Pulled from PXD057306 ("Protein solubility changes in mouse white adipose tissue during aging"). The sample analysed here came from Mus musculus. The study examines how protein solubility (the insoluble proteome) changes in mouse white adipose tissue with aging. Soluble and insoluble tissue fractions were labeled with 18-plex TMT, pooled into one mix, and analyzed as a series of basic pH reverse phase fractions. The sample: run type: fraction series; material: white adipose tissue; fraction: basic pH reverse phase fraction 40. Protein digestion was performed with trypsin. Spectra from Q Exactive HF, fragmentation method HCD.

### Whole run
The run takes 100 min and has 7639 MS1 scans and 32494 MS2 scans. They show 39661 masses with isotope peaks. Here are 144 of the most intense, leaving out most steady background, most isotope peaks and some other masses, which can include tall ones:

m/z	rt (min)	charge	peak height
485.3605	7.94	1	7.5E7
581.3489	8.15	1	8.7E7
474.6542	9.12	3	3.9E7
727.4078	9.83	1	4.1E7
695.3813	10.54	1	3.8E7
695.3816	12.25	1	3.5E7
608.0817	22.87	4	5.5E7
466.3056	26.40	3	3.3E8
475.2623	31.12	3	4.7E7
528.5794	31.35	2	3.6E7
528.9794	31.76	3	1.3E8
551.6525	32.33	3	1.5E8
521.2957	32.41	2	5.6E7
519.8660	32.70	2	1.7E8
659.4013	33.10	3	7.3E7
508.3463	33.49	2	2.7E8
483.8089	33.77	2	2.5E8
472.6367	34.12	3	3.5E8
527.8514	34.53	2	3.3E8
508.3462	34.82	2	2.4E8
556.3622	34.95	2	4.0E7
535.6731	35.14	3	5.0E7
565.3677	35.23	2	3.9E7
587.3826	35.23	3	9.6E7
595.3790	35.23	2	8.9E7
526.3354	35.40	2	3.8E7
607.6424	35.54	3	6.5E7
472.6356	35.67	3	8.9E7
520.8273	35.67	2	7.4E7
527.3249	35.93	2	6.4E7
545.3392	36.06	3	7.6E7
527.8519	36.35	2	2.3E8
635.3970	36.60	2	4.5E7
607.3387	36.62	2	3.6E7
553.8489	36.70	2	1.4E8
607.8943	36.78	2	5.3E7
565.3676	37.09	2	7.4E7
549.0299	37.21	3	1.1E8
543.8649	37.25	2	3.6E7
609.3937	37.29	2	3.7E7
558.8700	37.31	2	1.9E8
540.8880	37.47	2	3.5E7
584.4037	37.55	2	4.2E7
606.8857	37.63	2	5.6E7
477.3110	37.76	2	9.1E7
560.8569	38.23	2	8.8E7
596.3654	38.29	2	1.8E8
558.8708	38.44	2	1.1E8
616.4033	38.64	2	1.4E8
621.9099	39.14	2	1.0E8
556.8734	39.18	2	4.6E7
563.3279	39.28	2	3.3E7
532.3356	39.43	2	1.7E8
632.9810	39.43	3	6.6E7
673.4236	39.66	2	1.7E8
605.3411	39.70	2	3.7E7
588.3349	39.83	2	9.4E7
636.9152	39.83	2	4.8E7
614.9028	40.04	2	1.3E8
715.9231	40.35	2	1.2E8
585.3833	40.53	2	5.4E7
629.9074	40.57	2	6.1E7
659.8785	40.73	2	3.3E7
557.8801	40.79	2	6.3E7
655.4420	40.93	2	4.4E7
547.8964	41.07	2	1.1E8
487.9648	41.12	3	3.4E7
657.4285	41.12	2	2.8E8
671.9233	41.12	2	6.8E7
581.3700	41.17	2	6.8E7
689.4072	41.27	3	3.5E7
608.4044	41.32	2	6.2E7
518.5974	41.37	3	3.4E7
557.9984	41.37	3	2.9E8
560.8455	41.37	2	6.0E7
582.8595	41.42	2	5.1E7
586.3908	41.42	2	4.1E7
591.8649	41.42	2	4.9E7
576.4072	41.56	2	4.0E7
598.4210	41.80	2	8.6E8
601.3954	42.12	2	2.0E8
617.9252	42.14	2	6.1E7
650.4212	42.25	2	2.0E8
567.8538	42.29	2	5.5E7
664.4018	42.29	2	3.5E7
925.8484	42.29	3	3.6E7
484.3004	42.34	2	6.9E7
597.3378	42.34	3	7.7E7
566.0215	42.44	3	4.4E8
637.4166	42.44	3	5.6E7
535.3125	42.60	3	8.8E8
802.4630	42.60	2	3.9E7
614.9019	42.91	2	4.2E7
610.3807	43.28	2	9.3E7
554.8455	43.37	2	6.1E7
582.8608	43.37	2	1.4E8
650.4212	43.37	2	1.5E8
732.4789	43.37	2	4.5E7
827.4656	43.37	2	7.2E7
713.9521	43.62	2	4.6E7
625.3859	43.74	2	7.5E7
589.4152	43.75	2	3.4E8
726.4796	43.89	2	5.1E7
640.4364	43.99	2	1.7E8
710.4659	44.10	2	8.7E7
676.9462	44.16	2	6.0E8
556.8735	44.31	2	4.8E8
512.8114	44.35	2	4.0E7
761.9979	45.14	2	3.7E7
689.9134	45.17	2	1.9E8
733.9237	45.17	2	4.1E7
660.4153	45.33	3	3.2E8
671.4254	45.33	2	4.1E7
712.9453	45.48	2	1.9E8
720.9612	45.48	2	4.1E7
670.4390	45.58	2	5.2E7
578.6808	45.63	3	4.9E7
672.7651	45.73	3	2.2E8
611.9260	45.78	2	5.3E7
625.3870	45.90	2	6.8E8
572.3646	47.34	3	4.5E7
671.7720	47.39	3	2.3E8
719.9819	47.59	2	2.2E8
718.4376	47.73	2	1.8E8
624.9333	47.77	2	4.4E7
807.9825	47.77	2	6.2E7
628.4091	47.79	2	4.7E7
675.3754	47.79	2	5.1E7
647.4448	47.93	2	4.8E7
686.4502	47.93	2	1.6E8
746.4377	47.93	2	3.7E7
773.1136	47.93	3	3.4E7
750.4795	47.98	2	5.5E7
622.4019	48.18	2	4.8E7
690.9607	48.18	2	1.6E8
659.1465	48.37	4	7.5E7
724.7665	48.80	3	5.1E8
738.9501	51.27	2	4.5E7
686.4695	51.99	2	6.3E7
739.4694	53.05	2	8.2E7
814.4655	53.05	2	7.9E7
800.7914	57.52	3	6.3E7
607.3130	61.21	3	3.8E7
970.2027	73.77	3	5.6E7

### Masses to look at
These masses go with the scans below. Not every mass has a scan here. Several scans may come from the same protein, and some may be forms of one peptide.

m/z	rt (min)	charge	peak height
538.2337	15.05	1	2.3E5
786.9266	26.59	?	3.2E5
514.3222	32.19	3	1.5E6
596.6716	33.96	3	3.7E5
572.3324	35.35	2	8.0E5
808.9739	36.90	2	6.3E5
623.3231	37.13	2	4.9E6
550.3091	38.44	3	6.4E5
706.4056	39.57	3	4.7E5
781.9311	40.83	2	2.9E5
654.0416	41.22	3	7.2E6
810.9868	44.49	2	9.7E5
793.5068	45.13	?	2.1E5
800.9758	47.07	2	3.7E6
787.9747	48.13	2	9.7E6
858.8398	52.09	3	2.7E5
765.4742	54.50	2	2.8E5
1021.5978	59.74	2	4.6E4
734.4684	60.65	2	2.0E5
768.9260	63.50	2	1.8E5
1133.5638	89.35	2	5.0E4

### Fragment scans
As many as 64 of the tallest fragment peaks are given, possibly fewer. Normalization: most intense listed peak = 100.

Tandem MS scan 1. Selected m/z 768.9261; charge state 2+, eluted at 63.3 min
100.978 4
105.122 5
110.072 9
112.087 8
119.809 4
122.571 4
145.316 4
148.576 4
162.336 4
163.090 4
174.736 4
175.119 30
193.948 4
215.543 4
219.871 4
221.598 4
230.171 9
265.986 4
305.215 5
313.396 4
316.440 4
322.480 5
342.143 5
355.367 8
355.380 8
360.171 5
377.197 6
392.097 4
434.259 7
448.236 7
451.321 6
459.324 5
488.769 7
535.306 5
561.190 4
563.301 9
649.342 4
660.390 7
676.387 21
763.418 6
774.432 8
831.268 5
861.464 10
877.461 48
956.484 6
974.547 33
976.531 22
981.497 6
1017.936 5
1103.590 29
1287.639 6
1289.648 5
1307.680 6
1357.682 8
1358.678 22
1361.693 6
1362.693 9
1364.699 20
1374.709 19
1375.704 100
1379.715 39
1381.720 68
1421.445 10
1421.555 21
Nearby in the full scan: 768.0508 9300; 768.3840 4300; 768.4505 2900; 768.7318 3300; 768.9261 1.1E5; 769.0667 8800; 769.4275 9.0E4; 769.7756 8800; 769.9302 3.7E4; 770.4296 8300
Putative peptide: (+304.21)-EELSNVLAAMR
Match confidence: 99%
Fragment assignments: {"imm R-NH3": 112.087, "y1+": 175.119, "whole tag": 305.215, "y3-NH3+": 360.171, "y3+": 377.197, "b1+": 434.259, "y4+": 448.236, "a2+": 535.306, "b2+": 563.301, "y6+": 660.390, "b3+": 676.387, "b4+": 763.418, "y7+": 774.432, "y8+": 861.464, "b5+": 877.461, "y9+": 974.547, "b6+": 976.531, "y10+": 1103.590}

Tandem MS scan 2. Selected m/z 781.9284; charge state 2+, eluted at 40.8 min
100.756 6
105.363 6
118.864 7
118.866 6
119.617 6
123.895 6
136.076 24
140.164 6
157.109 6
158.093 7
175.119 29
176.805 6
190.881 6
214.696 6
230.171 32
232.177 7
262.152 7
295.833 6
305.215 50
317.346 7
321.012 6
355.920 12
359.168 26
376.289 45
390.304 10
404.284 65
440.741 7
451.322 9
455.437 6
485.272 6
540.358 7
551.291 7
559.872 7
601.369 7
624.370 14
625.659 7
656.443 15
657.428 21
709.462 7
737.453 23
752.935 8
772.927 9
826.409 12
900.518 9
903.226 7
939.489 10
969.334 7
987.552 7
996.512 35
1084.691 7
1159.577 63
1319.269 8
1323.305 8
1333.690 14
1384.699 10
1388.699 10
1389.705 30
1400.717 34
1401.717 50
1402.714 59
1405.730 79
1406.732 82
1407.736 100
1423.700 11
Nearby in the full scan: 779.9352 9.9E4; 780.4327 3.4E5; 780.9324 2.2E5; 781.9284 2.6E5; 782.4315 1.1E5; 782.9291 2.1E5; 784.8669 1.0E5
Putative peptide: (+304.21)-VYGLYSVTNSR
Match confidence: 99%
Fragment assignments: {"imm Y": 136.076, "y1-H2O+": 157.109, "y1-NH3+": 158.093, "y1+": 175.119, "y2+": 262.152, "whole tag": 305.215, "y3-NH3+": 359.168, "a1+": 376.289, "b1+": 404.284, "b3+": 624.370, "a4+": 709.462, "b4+": 737.453, "prec-H2O++": 772.927, "y7+": 826.409, "b5+": 900.518, "y8+": 939.489, "b6+": 987.552, "y9+": 996.512, "y10+": 1159.577}

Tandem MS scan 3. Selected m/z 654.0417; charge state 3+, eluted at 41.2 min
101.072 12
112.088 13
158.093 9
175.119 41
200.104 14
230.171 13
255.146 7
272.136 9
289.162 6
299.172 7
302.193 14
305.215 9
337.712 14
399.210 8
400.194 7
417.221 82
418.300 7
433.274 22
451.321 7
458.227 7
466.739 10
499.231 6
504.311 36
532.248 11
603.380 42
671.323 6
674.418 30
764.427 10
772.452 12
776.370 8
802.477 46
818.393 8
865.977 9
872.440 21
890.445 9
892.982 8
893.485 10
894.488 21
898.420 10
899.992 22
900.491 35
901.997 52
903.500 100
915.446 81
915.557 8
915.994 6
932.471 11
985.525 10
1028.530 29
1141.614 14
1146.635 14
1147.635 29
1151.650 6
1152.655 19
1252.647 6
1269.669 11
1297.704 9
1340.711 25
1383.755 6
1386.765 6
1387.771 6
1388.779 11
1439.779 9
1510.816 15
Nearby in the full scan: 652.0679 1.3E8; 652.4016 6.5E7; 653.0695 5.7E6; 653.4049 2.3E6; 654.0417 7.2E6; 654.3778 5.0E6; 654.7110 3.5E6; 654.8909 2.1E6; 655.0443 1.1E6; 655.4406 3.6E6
Putative peptide: (+304.21)-QAVAQILPFRDQNR
Match confidence: 99%
Fragment assignments: {"imm Q": 101.072, "imm R-NH3": 112.088, "y1-NH3+": 158.093, "y1+": 175.119, "internal-AQ": 200.104, "y2-NH3+": 272.136, "y2+": 289.162, "internal-VAQ": 299.172, "whole tag": 305.215, "y3-H2O+": 399.210, "y3-NH3+": 400.194, "y3+": 417.221, "b1+": 433.274, "y7-NH3++": 458.227, "y7++": 466.739, "b2+": 504.311, "y4+": 532.248, "b3+": 603.380, "y5-NH3+": 671.323, "b4+": 674.418, "y13++": 764.427, "b11++": 772.452, "b5+": 802.477, "y6-NH3+": 818.393, "y7-NH3+": 915.446, "b6+": 915.557, "y7+": 932.471, "y8-NH3+": 1028.530, "y9-NH3+": 1141.614, "y10-NH3+": 1269.669, "y11-NH3+": 1340.711, "y12-NH3+": 1439.779, "y13-NH3+": 1510.816}

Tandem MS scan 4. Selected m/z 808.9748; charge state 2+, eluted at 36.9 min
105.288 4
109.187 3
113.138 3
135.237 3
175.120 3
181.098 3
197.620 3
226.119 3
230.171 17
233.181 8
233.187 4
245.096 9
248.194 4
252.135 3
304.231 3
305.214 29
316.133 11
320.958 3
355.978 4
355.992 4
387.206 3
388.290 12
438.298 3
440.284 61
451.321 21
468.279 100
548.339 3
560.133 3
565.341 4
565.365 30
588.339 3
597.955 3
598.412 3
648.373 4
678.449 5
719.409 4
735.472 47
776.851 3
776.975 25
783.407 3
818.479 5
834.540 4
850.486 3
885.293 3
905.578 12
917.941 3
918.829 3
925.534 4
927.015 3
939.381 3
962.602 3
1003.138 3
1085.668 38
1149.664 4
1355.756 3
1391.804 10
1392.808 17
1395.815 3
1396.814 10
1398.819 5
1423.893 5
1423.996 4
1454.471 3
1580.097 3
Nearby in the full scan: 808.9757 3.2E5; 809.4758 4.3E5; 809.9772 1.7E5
Putative peptide: (+304.21)-YPM(+15.99)AVGLNK(+304.21)
Match confidence: 99%
Fragment assignments: {"internal-PM(+15.99)": 245.096, "whole tag": 305.214, "internal-PM(+15.99)A": 316.133, "a1+": 440.284, "y1+": 451.321, "b1+": 468.279, "y2-NH3+": 548.339, "y2+": 565.365, "b3-CH4SO+": 648.373, "y3+": 678.449, "b4-CH4SO+": 719.409, "y4+": 735.472, "prec-CH4SO++": 776.975, "b4+": 783.407, "b5-CH4SO+": 818.479, "y5+": 834.540, "y6+": 905.578, "y8-CH4SO+": 1085.668, "y8+": 1149.664}

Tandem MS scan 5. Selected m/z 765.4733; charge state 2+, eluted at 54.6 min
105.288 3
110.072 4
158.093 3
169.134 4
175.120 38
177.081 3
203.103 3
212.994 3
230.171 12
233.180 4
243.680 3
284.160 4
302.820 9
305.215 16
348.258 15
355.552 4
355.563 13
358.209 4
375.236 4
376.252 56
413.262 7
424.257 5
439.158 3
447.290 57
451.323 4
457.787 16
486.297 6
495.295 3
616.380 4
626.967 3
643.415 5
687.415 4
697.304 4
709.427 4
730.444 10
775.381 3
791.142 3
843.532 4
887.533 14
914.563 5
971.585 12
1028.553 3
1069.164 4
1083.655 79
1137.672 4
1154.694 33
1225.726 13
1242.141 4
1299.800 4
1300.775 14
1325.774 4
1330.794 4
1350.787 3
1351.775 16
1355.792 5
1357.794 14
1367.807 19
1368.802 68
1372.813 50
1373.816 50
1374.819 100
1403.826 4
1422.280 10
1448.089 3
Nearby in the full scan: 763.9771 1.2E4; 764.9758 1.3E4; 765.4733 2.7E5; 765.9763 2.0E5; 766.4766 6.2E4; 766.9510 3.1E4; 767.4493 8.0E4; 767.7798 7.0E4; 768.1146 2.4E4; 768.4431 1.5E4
Putative peptide: (+304.21)-AAPVSLAGLATVR
Match confidence: 99%
Fragment assignments: {"y1-NH3+": 158.093, "y1+": 175.120, "internal-PVS": 284.160, "whole tag": 305.215, "a1+": 348.258, "y3-NH3+": 358.209, "y3+": 375.236, "b1+": 376.252, "b2+": 447.290, "y6+": 616.380, "b4+": 643.415, "y7+": 687.415, "b5+": 730.444, "b6+": 843.532, "y9+": 887.533, "b7+": 914.563, "b8+": 971.585, "y11+": 1083.655, "y12+": 1154.694}

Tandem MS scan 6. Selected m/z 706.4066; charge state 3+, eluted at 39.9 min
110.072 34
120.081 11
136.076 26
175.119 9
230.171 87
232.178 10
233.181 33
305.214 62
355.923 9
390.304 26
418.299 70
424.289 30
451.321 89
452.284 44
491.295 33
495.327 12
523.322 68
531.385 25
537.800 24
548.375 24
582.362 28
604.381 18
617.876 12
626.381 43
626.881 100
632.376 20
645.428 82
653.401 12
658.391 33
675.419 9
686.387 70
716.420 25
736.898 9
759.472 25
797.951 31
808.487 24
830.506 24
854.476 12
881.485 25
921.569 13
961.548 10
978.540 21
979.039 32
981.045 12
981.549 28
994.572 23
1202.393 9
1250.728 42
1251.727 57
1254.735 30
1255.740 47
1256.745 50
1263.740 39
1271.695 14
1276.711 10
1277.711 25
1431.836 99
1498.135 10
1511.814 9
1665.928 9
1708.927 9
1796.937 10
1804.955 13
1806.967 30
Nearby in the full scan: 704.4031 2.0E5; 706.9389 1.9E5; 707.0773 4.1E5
Putative peptide: (+304.21)-FAYPAPYTTRPPK(+304.21)
Match confidence: 99%
Fragment assignments: {"imm F": 120.081, "imm Y": 136.076, "whole tag": 305.214, "a1+": 424.289, "y1+": 451.321, "b1+": 452.284, "a2+": 495.327, "b2+": 523.322, "y2+": 548.375, "y8++": 632.376, "y3+": 645.428, "a3+": 658.391, "b3+": 686.387, "y10++": 716.420, "b10++": 736.898, "y11++": 797.951, "b5+": 854.476, "y8+": 1263.740, "y10+": 1431.836, "y12+": 1665.928}

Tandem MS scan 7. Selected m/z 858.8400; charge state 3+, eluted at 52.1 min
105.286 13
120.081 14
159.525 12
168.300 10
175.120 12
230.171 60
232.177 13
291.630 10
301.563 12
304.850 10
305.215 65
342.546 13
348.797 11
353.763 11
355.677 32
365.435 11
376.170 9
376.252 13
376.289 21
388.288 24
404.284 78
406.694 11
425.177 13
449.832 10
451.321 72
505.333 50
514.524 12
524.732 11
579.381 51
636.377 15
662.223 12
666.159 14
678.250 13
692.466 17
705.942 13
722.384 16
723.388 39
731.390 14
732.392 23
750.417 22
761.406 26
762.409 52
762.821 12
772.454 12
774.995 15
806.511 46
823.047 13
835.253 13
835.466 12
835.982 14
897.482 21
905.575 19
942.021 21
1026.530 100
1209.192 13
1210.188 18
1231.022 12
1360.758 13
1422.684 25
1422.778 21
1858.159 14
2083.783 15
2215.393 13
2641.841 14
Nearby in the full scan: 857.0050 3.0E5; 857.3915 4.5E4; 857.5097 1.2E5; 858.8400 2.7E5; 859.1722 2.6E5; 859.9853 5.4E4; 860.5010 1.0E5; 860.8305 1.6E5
Putative peptide: (+304.21)-VTMNFEPNK(+304.21)VNIQK(+304.21)
Match confidence: 99%
Fragment assignments: {"imm F": 120.081, "whole tag": 305.215, "a1+": 376.289, "b1+": 404.284, "y1+": 451.321, "b2+": 505.333, "y2+": 579.381, "b3+": 636.377, "y3+": 692.466, "b4+": 750.417, "y8++": 774.995, "y4+": 806.511, "b9++": 835.466, "b5+": 897.482, "y5+": 905.575, "b11++": 942.021, "b6+": 1026.530}

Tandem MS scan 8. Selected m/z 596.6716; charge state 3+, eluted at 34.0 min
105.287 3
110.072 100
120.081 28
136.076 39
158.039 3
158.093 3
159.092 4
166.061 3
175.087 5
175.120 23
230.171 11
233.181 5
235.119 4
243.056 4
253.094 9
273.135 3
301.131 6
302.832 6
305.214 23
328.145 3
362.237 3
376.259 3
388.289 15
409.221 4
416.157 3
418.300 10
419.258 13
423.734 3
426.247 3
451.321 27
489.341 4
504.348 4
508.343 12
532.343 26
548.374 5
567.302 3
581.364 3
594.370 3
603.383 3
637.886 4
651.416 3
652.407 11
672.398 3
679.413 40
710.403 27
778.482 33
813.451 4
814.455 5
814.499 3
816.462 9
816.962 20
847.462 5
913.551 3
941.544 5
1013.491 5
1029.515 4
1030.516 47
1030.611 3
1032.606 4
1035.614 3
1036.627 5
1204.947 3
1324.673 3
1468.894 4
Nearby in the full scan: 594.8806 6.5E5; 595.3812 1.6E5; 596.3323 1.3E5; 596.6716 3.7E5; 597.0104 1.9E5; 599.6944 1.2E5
Putative peptide: (+304.21)-NLFVYHDSGK(+304.21)
Match confidence: 99%
Fragment assignments: {"imm H": 110.072, "imm F": 120.081, "imm Y": 136.076, "internal-HD": 253.094, "internal-YH-CO": 273.135, "internal-YH": 301.131, "whole tag": 305.214, "internal-YHD": 416.157, "b1+": 419.258, "y1+": 451.321, "a2+": 504.348, "y2+": 508.343, "b2+": 532.343, "a3+": 651.416, "b3+": 679.413, "y4+": 710.403, "b4+": 778.482, "y5+": 847.462, "a5+": 913.551, "b5+": 941.544}

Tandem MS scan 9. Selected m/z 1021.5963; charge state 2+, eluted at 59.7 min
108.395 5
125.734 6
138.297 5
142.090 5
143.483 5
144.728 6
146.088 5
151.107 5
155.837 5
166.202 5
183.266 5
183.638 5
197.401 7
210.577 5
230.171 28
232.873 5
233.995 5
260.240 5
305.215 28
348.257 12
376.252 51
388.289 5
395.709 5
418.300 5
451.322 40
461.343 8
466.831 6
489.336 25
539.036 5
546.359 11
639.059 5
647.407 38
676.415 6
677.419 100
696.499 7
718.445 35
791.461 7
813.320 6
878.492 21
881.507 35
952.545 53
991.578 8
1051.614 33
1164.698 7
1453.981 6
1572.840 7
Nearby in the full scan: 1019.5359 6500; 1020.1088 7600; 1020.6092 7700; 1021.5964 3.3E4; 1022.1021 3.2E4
Putative peptide: (+304.21)-AIGTAYAVLSNPEK(+304.21)
Match confidence: 99%
Fragment assignments: {"whole tag": 305.215, "a1+": 348.257, "b1+": 376.252, "y1+": 451.322, "a2+": 461.343, "b2+": 489.336, "b3+": 546.359, "b4+": 647.407, "y3+": 677.419, "b5+": 718.445, "y4+": 791.461, "y5+": 878.492, "b6+": 881.507, "b7+": 952.545, "y6+": 991.578, "b8+": 1051.614, "b9+": 1164.698}

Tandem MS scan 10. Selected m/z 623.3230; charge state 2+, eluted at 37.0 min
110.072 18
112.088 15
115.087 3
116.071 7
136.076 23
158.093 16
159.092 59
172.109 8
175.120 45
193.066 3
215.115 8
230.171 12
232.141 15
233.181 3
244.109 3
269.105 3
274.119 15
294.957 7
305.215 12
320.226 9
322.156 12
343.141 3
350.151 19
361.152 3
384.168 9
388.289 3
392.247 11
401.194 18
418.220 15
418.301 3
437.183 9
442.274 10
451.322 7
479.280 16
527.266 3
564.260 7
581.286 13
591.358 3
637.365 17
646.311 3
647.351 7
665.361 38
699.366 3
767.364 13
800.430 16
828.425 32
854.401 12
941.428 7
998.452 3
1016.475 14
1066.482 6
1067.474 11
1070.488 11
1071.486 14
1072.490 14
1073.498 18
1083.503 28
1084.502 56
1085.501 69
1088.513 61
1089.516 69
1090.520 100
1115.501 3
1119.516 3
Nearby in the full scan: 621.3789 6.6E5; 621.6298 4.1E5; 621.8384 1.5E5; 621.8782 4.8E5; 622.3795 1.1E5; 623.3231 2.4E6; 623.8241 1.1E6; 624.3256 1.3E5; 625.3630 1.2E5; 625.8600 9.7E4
Putative peptide: (+304.21)-SSWYWGR
Match confidence: 99%
Fragment assignments: {"imm R-NH3": 112.088, "imm Y": 136.076, "y1-NH3+": 158.093, "imm W": 159.092, "y1+": 175.120, "y2-NH3+": 215.115, "y2+": 232.141, "whole tag": 305.215, "b1+": 392.247, "y3-NH3+": 401.194, "y3+": 418.220, "internal-SWY": 437.183, "b2+": 479.280, "y4-NH3+": 564.260, "y4+": 581.286, "a3+": 637.365, "b3-H2O+": 647.351, "b3+": 665.361, "y5+": 767.364, "a4+": 800.430, "b4+": 828.425, "y6+": 854.401}

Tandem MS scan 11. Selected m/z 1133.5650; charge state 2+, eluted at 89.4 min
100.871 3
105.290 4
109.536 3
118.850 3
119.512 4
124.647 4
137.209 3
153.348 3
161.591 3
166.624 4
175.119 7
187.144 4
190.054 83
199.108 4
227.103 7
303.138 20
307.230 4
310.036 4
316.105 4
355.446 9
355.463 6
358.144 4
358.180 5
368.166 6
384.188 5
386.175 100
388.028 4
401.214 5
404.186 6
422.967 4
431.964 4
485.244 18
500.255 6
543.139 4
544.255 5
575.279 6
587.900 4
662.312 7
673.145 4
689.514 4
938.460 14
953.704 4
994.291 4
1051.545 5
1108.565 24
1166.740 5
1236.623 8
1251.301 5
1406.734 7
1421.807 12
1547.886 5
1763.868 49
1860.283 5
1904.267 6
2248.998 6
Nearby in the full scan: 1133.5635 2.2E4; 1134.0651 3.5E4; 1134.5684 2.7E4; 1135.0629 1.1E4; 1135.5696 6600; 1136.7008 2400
Putative peptide: (+42.01)-M(+15.99)LTVPEMGLQGLYISSSPER
Match confidence: 99%
Fragment assignments: {"y1+": 175.119, "b1+": 190.054, "internal-PE-CO": 199.108, "internal-PE": 227.103, "b2+": 303.138, "internal-PEM": 358.144, "y3-NH3+": 384.188, "b3-H2O+": 386.175, "y3+": 401.214, "b3+": 404.186, "b4-H2O+": 485.244, "y5+": 575.279, "y6+": 662.312, "y8+": 938.460, "y9+": 1051.545, "y10+": 1108.565, "y11+": 1236.623, "y13+": 1406.734, "y16+": 1763.868}

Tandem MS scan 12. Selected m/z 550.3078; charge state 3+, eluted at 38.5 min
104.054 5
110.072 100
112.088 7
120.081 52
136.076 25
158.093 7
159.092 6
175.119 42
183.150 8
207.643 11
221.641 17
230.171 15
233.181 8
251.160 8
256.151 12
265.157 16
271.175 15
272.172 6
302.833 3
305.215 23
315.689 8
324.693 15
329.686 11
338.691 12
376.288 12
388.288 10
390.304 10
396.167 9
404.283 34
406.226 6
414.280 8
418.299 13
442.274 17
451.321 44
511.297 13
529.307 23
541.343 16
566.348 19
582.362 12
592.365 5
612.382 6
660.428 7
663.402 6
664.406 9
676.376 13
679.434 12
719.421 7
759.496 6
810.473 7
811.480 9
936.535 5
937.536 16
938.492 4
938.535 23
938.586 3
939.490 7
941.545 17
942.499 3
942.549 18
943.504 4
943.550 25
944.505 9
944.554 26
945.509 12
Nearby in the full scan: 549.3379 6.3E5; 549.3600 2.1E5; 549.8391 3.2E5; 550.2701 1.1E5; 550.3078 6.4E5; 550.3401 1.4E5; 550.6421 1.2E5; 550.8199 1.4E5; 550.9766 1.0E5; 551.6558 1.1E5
Putative peptide: (+304.21)-HSFYMLDK(+304.21)
Match confidence: 99%
Fragment assignments: {"imm M": 104.054, "imm H": 110.072, "imm F": 120.081, "imm Y": 136.076, "b1++": 221.641, "b2-H2O++": 256.151, "b2++": 265.157, "whole tag": 305.215, "b3-H2O++": 329.686, "b3++": 338.691, "a1+": 414.280, "b1+": 442.274, "y1+": 451.321, "b2-H2O+": 511.297, "b2+": 529.307, "y2+": 566.348, "b3+": 676.376, "y3+": 679.434, "y4+": 810.473}

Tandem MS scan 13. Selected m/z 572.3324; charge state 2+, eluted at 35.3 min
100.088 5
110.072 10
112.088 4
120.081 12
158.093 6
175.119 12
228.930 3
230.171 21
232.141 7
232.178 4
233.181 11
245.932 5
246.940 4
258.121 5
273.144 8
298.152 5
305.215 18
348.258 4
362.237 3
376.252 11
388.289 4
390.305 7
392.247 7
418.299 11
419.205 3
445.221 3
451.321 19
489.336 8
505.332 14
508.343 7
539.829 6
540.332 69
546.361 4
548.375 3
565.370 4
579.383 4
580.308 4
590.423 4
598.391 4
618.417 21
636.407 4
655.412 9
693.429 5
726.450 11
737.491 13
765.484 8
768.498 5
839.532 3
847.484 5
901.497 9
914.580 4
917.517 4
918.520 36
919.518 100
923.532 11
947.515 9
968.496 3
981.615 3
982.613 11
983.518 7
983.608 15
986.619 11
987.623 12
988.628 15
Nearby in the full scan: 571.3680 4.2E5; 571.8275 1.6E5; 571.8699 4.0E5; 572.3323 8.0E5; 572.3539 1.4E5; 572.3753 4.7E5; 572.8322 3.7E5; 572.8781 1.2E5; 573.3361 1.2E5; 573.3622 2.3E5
Putative peptide: (+304.21)-SLLFM(+15.99)GR
Match confidence: 90%
Fragment assignments: {"imm R-NH3": 112.088, "imm F": 120.081, "y1-NH3+": 158.093, "y1+": 175.119, "y2+": 232.141, "whole tag": 305.215, "b1+": 392.247, "b2+": 505.332, "prec-CH4SO++": 540.332, "a3+": 590.423, "b3+": 618.417, "a4+": 737.491, "b4+": 765.484}

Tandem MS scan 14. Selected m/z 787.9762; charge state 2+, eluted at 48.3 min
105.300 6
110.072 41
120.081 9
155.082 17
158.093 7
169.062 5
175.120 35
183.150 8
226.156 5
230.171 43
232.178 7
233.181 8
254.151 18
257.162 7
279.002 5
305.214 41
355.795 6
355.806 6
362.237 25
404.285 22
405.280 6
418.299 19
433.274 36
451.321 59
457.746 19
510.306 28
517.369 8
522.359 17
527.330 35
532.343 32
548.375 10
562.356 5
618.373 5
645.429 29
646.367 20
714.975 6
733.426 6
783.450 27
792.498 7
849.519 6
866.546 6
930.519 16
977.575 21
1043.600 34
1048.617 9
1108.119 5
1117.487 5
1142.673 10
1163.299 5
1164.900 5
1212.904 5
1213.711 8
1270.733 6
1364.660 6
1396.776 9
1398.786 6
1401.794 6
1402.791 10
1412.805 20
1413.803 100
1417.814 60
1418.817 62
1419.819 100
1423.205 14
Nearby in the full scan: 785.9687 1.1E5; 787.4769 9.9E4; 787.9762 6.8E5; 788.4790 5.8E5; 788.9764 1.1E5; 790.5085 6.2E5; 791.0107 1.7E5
Putative peptide: (+304.21)-GAVLFGQAPGVVR
Match confidence: 99%
Fragment assignments: {"imm F": 120.081, "y1-NH3+": 158.093, "y1+": 175.120, "internal-PGV": 254.151, "y2-NH3+": 257.162, "whole tag": 305.214, "b1+": 362.237, "a2+": 405.280, "b2+": 433.274, "y5-NH3+": 510.306, "y5+": 527.330, "b3+": 532.343, "b4+": 645.429, "y8+": 783.450, "b5+": 792.498, "b6+": 849.519, "y9+": 930.519, "b7+": 977.575, "y10+": 1043.600, "b8+": 1048.617, "y11+": 1142.673, "y12+": 1213.711}

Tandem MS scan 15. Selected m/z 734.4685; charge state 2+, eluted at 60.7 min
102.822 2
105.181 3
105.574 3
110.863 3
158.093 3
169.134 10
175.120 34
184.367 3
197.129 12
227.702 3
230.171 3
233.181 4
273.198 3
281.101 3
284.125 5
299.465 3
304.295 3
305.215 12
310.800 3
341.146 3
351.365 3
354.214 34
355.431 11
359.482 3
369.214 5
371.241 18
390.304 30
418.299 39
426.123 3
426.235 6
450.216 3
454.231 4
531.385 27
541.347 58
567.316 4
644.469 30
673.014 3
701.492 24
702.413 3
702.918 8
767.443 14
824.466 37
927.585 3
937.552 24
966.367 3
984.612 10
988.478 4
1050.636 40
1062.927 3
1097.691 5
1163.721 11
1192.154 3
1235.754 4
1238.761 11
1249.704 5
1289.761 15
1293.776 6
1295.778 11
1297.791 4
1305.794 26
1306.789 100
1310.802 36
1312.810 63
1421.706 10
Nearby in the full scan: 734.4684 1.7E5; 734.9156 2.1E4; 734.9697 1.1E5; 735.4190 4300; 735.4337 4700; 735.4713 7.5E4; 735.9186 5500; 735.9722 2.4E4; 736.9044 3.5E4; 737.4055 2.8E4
Putative peptide: (+304.21)-ILLGPEGIPVR
Match confidence: 99%
Fragment assignments: {"y1-NH3+": 158.093, "internal-PV-CO": 169.134, "y1+": 175.120, "internal-PV": 197.129, "internal-GPE": 284.125, "whole tag": 305.215, "internal-GPEG": 341.146, "y3-NH3+": 354.214, "y3+": 371.241, "a1+": 390.304, "b1+": 418.299, "b2+": 531.385, "y5+": 541.347, "b3+": 644.469, "b4+": 701.492, "y7+": 767.443, "y8+": 824.466, "b6+": 927.585, "y9+": 937.552, "b7+": 984.612, "y10+": 1050.636, "b8+": 1097.691}

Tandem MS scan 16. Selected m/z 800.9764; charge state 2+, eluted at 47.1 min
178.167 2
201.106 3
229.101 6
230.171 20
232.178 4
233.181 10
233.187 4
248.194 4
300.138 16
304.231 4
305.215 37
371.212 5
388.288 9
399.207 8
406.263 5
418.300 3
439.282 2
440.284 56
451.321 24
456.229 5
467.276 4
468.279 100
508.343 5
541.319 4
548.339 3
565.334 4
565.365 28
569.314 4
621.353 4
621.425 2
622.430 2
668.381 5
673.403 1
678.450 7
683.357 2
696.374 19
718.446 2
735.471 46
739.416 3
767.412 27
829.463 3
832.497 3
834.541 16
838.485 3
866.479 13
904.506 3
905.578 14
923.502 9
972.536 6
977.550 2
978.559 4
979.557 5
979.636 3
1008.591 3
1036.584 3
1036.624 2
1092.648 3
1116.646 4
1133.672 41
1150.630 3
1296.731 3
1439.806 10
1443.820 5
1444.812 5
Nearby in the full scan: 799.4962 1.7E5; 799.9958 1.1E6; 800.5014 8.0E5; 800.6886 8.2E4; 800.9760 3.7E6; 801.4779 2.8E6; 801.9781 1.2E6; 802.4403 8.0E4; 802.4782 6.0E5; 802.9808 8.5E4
Relative to scan 4, this peptide measures about 16.00 Da lighter. Recurring here: that scan's b1+, y1+, y2+, y3+, y4+, y5+ and y6+. Shifted by that mass: scan 4's b4+ to 767.412, y8+ to 1133.672.
Putative peptide: (+304.21)-YPMAVGLNK(+304.21)
Match confidence: 99%
Fragment assignments: {"internal-PM-CO": 201.106, "internal-PM": 229.101, "internal-PMA": 300.138, "whole tag": 305.215, "internal-PMAV": 399.207, "a1+": 440.284, "y1+": 451.321, "internal-PMAVG": 456.229, "b1+": 468.279, "y2-NH3+": 548.339, "b2+": 565.334, "y2+": 565.365, "internal-PMAVGL": 569.314, "a3+": 668.381, "y3+": 678.450, "b3+": 696.374, "y4-NH3+": 718.446, "y4+": 735.471, "a4+": 739.416, "b4+": 767.412, "y5+": 834.541, "a5+": 838.485, "b5+": 866.479, "y6+": 905.578, "b6+": 923.502, "a7+": 1008.591, "b7+": 1036.584, "y7+": 1036.624, "y8-NH3+": 1116.646, "y8+": 1133.672, "b8+": 1150.630}

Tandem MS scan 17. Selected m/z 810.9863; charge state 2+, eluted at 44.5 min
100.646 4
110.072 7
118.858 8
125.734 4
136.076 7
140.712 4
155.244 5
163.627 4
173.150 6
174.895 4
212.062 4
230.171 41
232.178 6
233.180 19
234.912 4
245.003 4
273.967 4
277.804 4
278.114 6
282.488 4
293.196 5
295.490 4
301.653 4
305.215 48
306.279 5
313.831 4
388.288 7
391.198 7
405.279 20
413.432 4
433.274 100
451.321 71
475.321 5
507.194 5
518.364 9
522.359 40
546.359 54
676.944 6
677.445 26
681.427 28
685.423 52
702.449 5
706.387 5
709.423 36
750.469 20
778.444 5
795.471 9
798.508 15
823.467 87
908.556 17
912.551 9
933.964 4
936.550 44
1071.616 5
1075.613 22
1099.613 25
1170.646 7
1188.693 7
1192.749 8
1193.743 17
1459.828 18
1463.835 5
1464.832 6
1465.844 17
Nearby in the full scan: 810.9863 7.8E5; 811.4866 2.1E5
Putative peptide: (+304.21)-QLYNIYAK(+304.21)
Match confidence: 99%
Fragment assignments: {"imm Y": 136.076, "internal-YN": 278.114, "whole tag": 305.215, "internal-LYN": 391.198, "a1+": 405.279, "b1+": 433.274, "y1+": 451.321, "a2+": 518.364, "y2+": 522.359, "b2+": 546.359, "a3+": 681.427, "y3+": 685.423, "b3+": 709.423, "a4+": 795.471, "y4+": 798.508, "b4+": 823.467, "a5+": 908.556, "y5+": 912.551, "b5+": 936.550, "a6+": 1071.616, "y6+": 1075.613, "b6+": 1099.613, "b7+": 1170.646, "y7+": 1188.693}

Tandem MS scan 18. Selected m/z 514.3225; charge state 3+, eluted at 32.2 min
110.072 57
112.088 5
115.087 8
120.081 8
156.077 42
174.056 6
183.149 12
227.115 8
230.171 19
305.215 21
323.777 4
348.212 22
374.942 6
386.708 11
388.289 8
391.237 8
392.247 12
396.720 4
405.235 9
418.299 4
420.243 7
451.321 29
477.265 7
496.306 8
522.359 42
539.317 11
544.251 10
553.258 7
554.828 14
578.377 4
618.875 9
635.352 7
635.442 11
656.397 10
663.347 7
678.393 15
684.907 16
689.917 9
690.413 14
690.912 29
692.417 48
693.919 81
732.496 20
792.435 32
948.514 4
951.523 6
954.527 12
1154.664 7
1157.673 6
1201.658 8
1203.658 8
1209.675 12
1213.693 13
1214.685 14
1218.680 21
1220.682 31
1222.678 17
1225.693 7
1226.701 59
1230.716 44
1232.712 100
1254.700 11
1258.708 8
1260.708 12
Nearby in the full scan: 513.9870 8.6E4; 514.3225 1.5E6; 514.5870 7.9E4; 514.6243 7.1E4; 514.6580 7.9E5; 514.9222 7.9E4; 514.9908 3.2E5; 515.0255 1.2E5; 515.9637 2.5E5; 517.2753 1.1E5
Putative peptide: (+304.21)-SFRNPLAK(+304.21)
Match confidence: 99%
Fragment assignments: {"imm R-NH3": 112.088, "imm F": 120.081, "whole tag": 305.215, "b3++": 348.212, "b1+": 392.247, "b4-NH3++": 396.720, "b4++": 405.235, "y1+": 451.321, "y2+": 522.359, "b2+": 539.317, "y3+": 635.442, "b3-NH3+": 678.393, "y4+": 732.496, "b4-NH3+": 792.435}

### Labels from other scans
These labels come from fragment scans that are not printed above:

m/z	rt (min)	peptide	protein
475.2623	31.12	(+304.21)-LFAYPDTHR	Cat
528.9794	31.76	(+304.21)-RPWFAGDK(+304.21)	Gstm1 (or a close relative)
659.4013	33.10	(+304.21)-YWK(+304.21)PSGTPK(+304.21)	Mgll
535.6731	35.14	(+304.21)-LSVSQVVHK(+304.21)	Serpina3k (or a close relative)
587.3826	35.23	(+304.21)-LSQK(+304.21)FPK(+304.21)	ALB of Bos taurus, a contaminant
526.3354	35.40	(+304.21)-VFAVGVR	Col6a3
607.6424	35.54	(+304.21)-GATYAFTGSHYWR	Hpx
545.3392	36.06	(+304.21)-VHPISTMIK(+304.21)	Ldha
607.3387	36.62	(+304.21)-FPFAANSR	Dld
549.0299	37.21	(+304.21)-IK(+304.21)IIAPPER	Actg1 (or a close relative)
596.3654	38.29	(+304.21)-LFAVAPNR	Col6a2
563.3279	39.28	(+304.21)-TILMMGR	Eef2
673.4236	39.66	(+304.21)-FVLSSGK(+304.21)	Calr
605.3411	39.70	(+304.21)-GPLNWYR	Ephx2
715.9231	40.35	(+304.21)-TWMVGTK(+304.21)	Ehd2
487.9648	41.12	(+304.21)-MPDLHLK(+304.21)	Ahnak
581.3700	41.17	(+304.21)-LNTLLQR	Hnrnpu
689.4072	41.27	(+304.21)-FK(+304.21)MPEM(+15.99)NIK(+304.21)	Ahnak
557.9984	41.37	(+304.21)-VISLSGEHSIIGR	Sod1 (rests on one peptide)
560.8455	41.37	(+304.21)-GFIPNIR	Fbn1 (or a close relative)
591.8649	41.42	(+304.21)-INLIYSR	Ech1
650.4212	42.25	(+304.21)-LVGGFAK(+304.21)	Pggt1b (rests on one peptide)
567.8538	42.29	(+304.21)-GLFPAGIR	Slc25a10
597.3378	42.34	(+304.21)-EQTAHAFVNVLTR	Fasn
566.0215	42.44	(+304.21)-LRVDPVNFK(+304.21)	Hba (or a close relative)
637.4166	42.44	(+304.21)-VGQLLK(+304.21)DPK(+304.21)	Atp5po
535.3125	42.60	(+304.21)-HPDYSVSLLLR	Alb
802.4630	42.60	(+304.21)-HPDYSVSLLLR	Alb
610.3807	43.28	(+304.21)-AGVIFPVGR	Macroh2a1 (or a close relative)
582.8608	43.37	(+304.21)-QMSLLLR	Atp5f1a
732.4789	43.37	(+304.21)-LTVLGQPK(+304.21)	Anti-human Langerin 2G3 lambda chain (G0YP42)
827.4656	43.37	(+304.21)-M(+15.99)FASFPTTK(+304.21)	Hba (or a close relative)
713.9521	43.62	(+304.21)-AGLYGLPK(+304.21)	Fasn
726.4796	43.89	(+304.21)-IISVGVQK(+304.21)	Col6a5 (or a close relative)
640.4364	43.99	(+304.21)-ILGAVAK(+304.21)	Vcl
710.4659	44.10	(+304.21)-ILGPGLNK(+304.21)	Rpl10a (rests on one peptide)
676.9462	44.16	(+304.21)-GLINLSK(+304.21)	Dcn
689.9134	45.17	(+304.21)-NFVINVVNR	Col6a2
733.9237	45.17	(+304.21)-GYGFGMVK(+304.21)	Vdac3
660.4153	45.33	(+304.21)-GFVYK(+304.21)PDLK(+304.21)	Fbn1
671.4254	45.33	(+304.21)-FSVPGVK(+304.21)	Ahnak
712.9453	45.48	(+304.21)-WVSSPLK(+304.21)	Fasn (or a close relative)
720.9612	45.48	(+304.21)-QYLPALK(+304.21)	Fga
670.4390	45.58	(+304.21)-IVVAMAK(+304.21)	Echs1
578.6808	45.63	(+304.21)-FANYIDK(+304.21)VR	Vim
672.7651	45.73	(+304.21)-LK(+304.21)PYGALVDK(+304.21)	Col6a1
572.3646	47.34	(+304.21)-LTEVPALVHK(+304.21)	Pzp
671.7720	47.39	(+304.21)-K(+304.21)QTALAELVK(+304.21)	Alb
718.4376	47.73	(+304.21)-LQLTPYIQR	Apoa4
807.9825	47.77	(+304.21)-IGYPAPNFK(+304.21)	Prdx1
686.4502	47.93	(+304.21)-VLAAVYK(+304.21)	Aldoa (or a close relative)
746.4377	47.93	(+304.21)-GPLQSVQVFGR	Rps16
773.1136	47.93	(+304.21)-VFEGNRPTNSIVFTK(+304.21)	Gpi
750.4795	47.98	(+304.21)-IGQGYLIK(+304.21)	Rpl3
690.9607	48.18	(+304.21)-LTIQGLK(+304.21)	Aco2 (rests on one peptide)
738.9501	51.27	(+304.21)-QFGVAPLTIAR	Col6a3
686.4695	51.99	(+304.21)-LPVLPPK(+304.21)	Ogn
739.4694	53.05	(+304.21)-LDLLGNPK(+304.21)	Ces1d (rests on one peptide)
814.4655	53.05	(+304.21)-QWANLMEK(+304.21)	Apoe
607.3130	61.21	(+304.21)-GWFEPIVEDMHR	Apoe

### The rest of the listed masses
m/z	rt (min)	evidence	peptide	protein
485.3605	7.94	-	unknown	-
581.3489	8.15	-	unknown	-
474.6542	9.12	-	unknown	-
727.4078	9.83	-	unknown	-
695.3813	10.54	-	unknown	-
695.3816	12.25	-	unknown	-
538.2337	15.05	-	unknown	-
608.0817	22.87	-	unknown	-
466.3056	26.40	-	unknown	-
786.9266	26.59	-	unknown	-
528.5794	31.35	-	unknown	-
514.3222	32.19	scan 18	(+304.21)-SFRNPLAK(+304.21)	Eno1
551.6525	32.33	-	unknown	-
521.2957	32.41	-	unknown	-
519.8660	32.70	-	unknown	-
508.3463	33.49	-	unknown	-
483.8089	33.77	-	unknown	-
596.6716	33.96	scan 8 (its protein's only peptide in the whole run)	(+304.21)-NLFVYHDSGK(+304.21)	Adap2 (rests on one peptide)
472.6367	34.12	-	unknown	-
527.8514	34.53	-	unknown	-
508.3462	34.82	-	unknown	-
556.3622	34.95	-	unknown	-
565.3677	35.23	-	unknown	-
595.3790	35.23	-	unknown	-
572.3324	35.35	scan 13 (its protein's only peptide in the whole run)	(+304.21)-SLLFM(+15.99)GR	Serpina16 (rests on one peptide)
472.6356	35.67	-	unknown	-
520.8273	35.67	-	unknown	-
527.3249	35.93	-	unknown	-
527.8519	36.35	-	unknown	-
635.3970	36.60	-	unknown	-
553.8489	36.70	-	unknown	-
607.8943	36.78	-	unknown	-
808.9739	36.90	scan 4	(+304.21)-YPM(+15.99)AVGLNK(+304.21)	Rpl36
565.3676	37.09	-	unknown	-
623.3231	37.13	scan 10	(+304.21)-SSWYWGR	Crk
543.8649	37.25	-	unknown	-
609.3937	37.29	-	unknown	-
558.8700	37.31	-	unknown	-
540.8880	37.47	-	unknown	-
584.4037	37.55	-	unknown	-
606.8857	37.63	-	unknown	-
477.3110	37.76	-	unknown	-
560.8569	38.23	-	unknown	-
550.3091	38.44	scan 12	(+304.21)-HSFYMLDK(+304.21)	Itga1
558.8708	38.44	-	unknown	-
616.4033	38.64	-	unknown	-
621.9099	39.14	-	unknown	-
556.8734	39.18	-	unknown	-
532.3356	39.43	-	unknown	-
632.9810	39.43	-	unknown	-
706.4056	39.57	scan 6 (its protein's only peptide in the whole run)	(+304.21)-FAYPAPYTTRPPK(+304.21)	Mpp1 (rests on one peptide)
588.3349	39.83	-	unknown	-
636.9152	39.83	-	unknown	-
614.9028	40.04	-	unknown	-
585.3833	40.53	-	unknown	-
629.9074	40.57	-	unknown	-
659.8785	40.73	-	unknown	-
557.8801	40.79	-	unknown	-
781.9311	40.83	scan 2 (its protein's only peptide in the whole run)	(+304.21)-VYGLYSVTNSR	Ptpn6 (rests on one peptide)
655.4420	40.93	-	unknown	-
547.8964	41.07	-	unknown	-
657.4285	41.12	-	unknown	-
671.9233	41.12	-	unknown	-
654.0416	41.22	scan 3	(+304.21)-QAVAQILPFRDQNR	H6pd
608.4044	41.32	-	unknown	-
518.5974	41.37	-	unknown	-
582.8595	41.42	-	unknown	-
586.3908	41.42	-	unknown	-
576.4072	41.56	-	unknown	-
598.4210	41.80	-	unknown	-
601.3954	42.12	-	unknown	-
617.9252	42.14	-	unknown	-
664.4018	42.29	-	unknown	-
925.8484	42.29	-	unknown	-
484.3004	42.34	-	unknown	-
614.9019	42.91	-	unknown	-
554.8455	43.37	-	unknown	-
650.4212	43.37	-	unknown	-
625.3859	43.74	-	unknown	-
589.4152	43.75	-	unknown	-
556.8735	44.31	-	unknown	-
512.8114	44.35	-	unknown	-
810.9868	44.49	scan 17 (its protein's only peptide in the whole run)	(+304.21)-QLYNIYAK(+304.21)	Clpp (rests on one peptide)
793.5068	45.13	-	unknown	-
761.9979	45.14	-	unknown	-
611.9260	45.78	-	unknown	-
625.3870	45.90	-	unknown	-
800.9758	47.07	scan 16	(+304.21)-YPMAVGLNK(+304.21)	Rpl36
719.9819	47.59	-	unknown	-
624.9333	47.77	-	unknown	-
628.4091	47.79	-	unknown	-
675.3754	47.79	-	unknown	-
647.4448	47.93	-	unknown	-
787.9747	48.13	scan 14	(+304.21)-GAVLFGQAPGVVR	Hspa12b
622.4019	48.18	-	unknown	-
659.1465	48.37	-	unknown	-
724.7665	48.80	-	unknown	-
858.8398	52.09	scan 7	(+304.21)-VTMNFEPNK(+304.21)VNIQK(+304.21)	Itga1
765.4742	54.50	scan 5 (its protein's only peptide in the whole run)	(+304.21)-AAPVSLAGLATVR	Dab2ip (rests on one peptide)
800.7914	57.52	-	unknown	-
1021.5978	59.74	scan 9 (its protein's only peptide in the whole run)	(+304.21)-AIGTAYAVLSNPEK(+304.21)	Dnajb12 (rests on one peptide)
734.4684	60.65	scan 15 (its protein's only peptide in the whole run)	(+304.21)-ILLGPEGIPVR	Stab1 (rests on one peptide)
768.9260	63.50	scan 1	(+304.21)-EELSNVLAAMR	Rpl36
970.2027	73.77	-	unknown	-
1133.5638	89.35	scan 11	(+42.01)-M(+15.99)LTVPEMGLQGLYISSSPER	Hspa12b

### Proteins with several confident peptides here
- Scans 1, 4 and 16: 2 peptides of Large ribosomal subunit protein eL36 (Rpl36, P47964). These scans cover residues 5-13 and 88-98 of its 105 residues.
- Scans 7 and 12: 2 peptides of Integrin alpha-1 (Itga1, Q3V3R4). These scans cover residues 671-684 and 758-765 of its 1179 residues.
- Scans 11 and 14: 2 peptides of Heat shock 70 kDa protein 12B (Hspa12b, Q9CZJ2). These scans cover residues 1-20 and 523-535 of its 685 residues.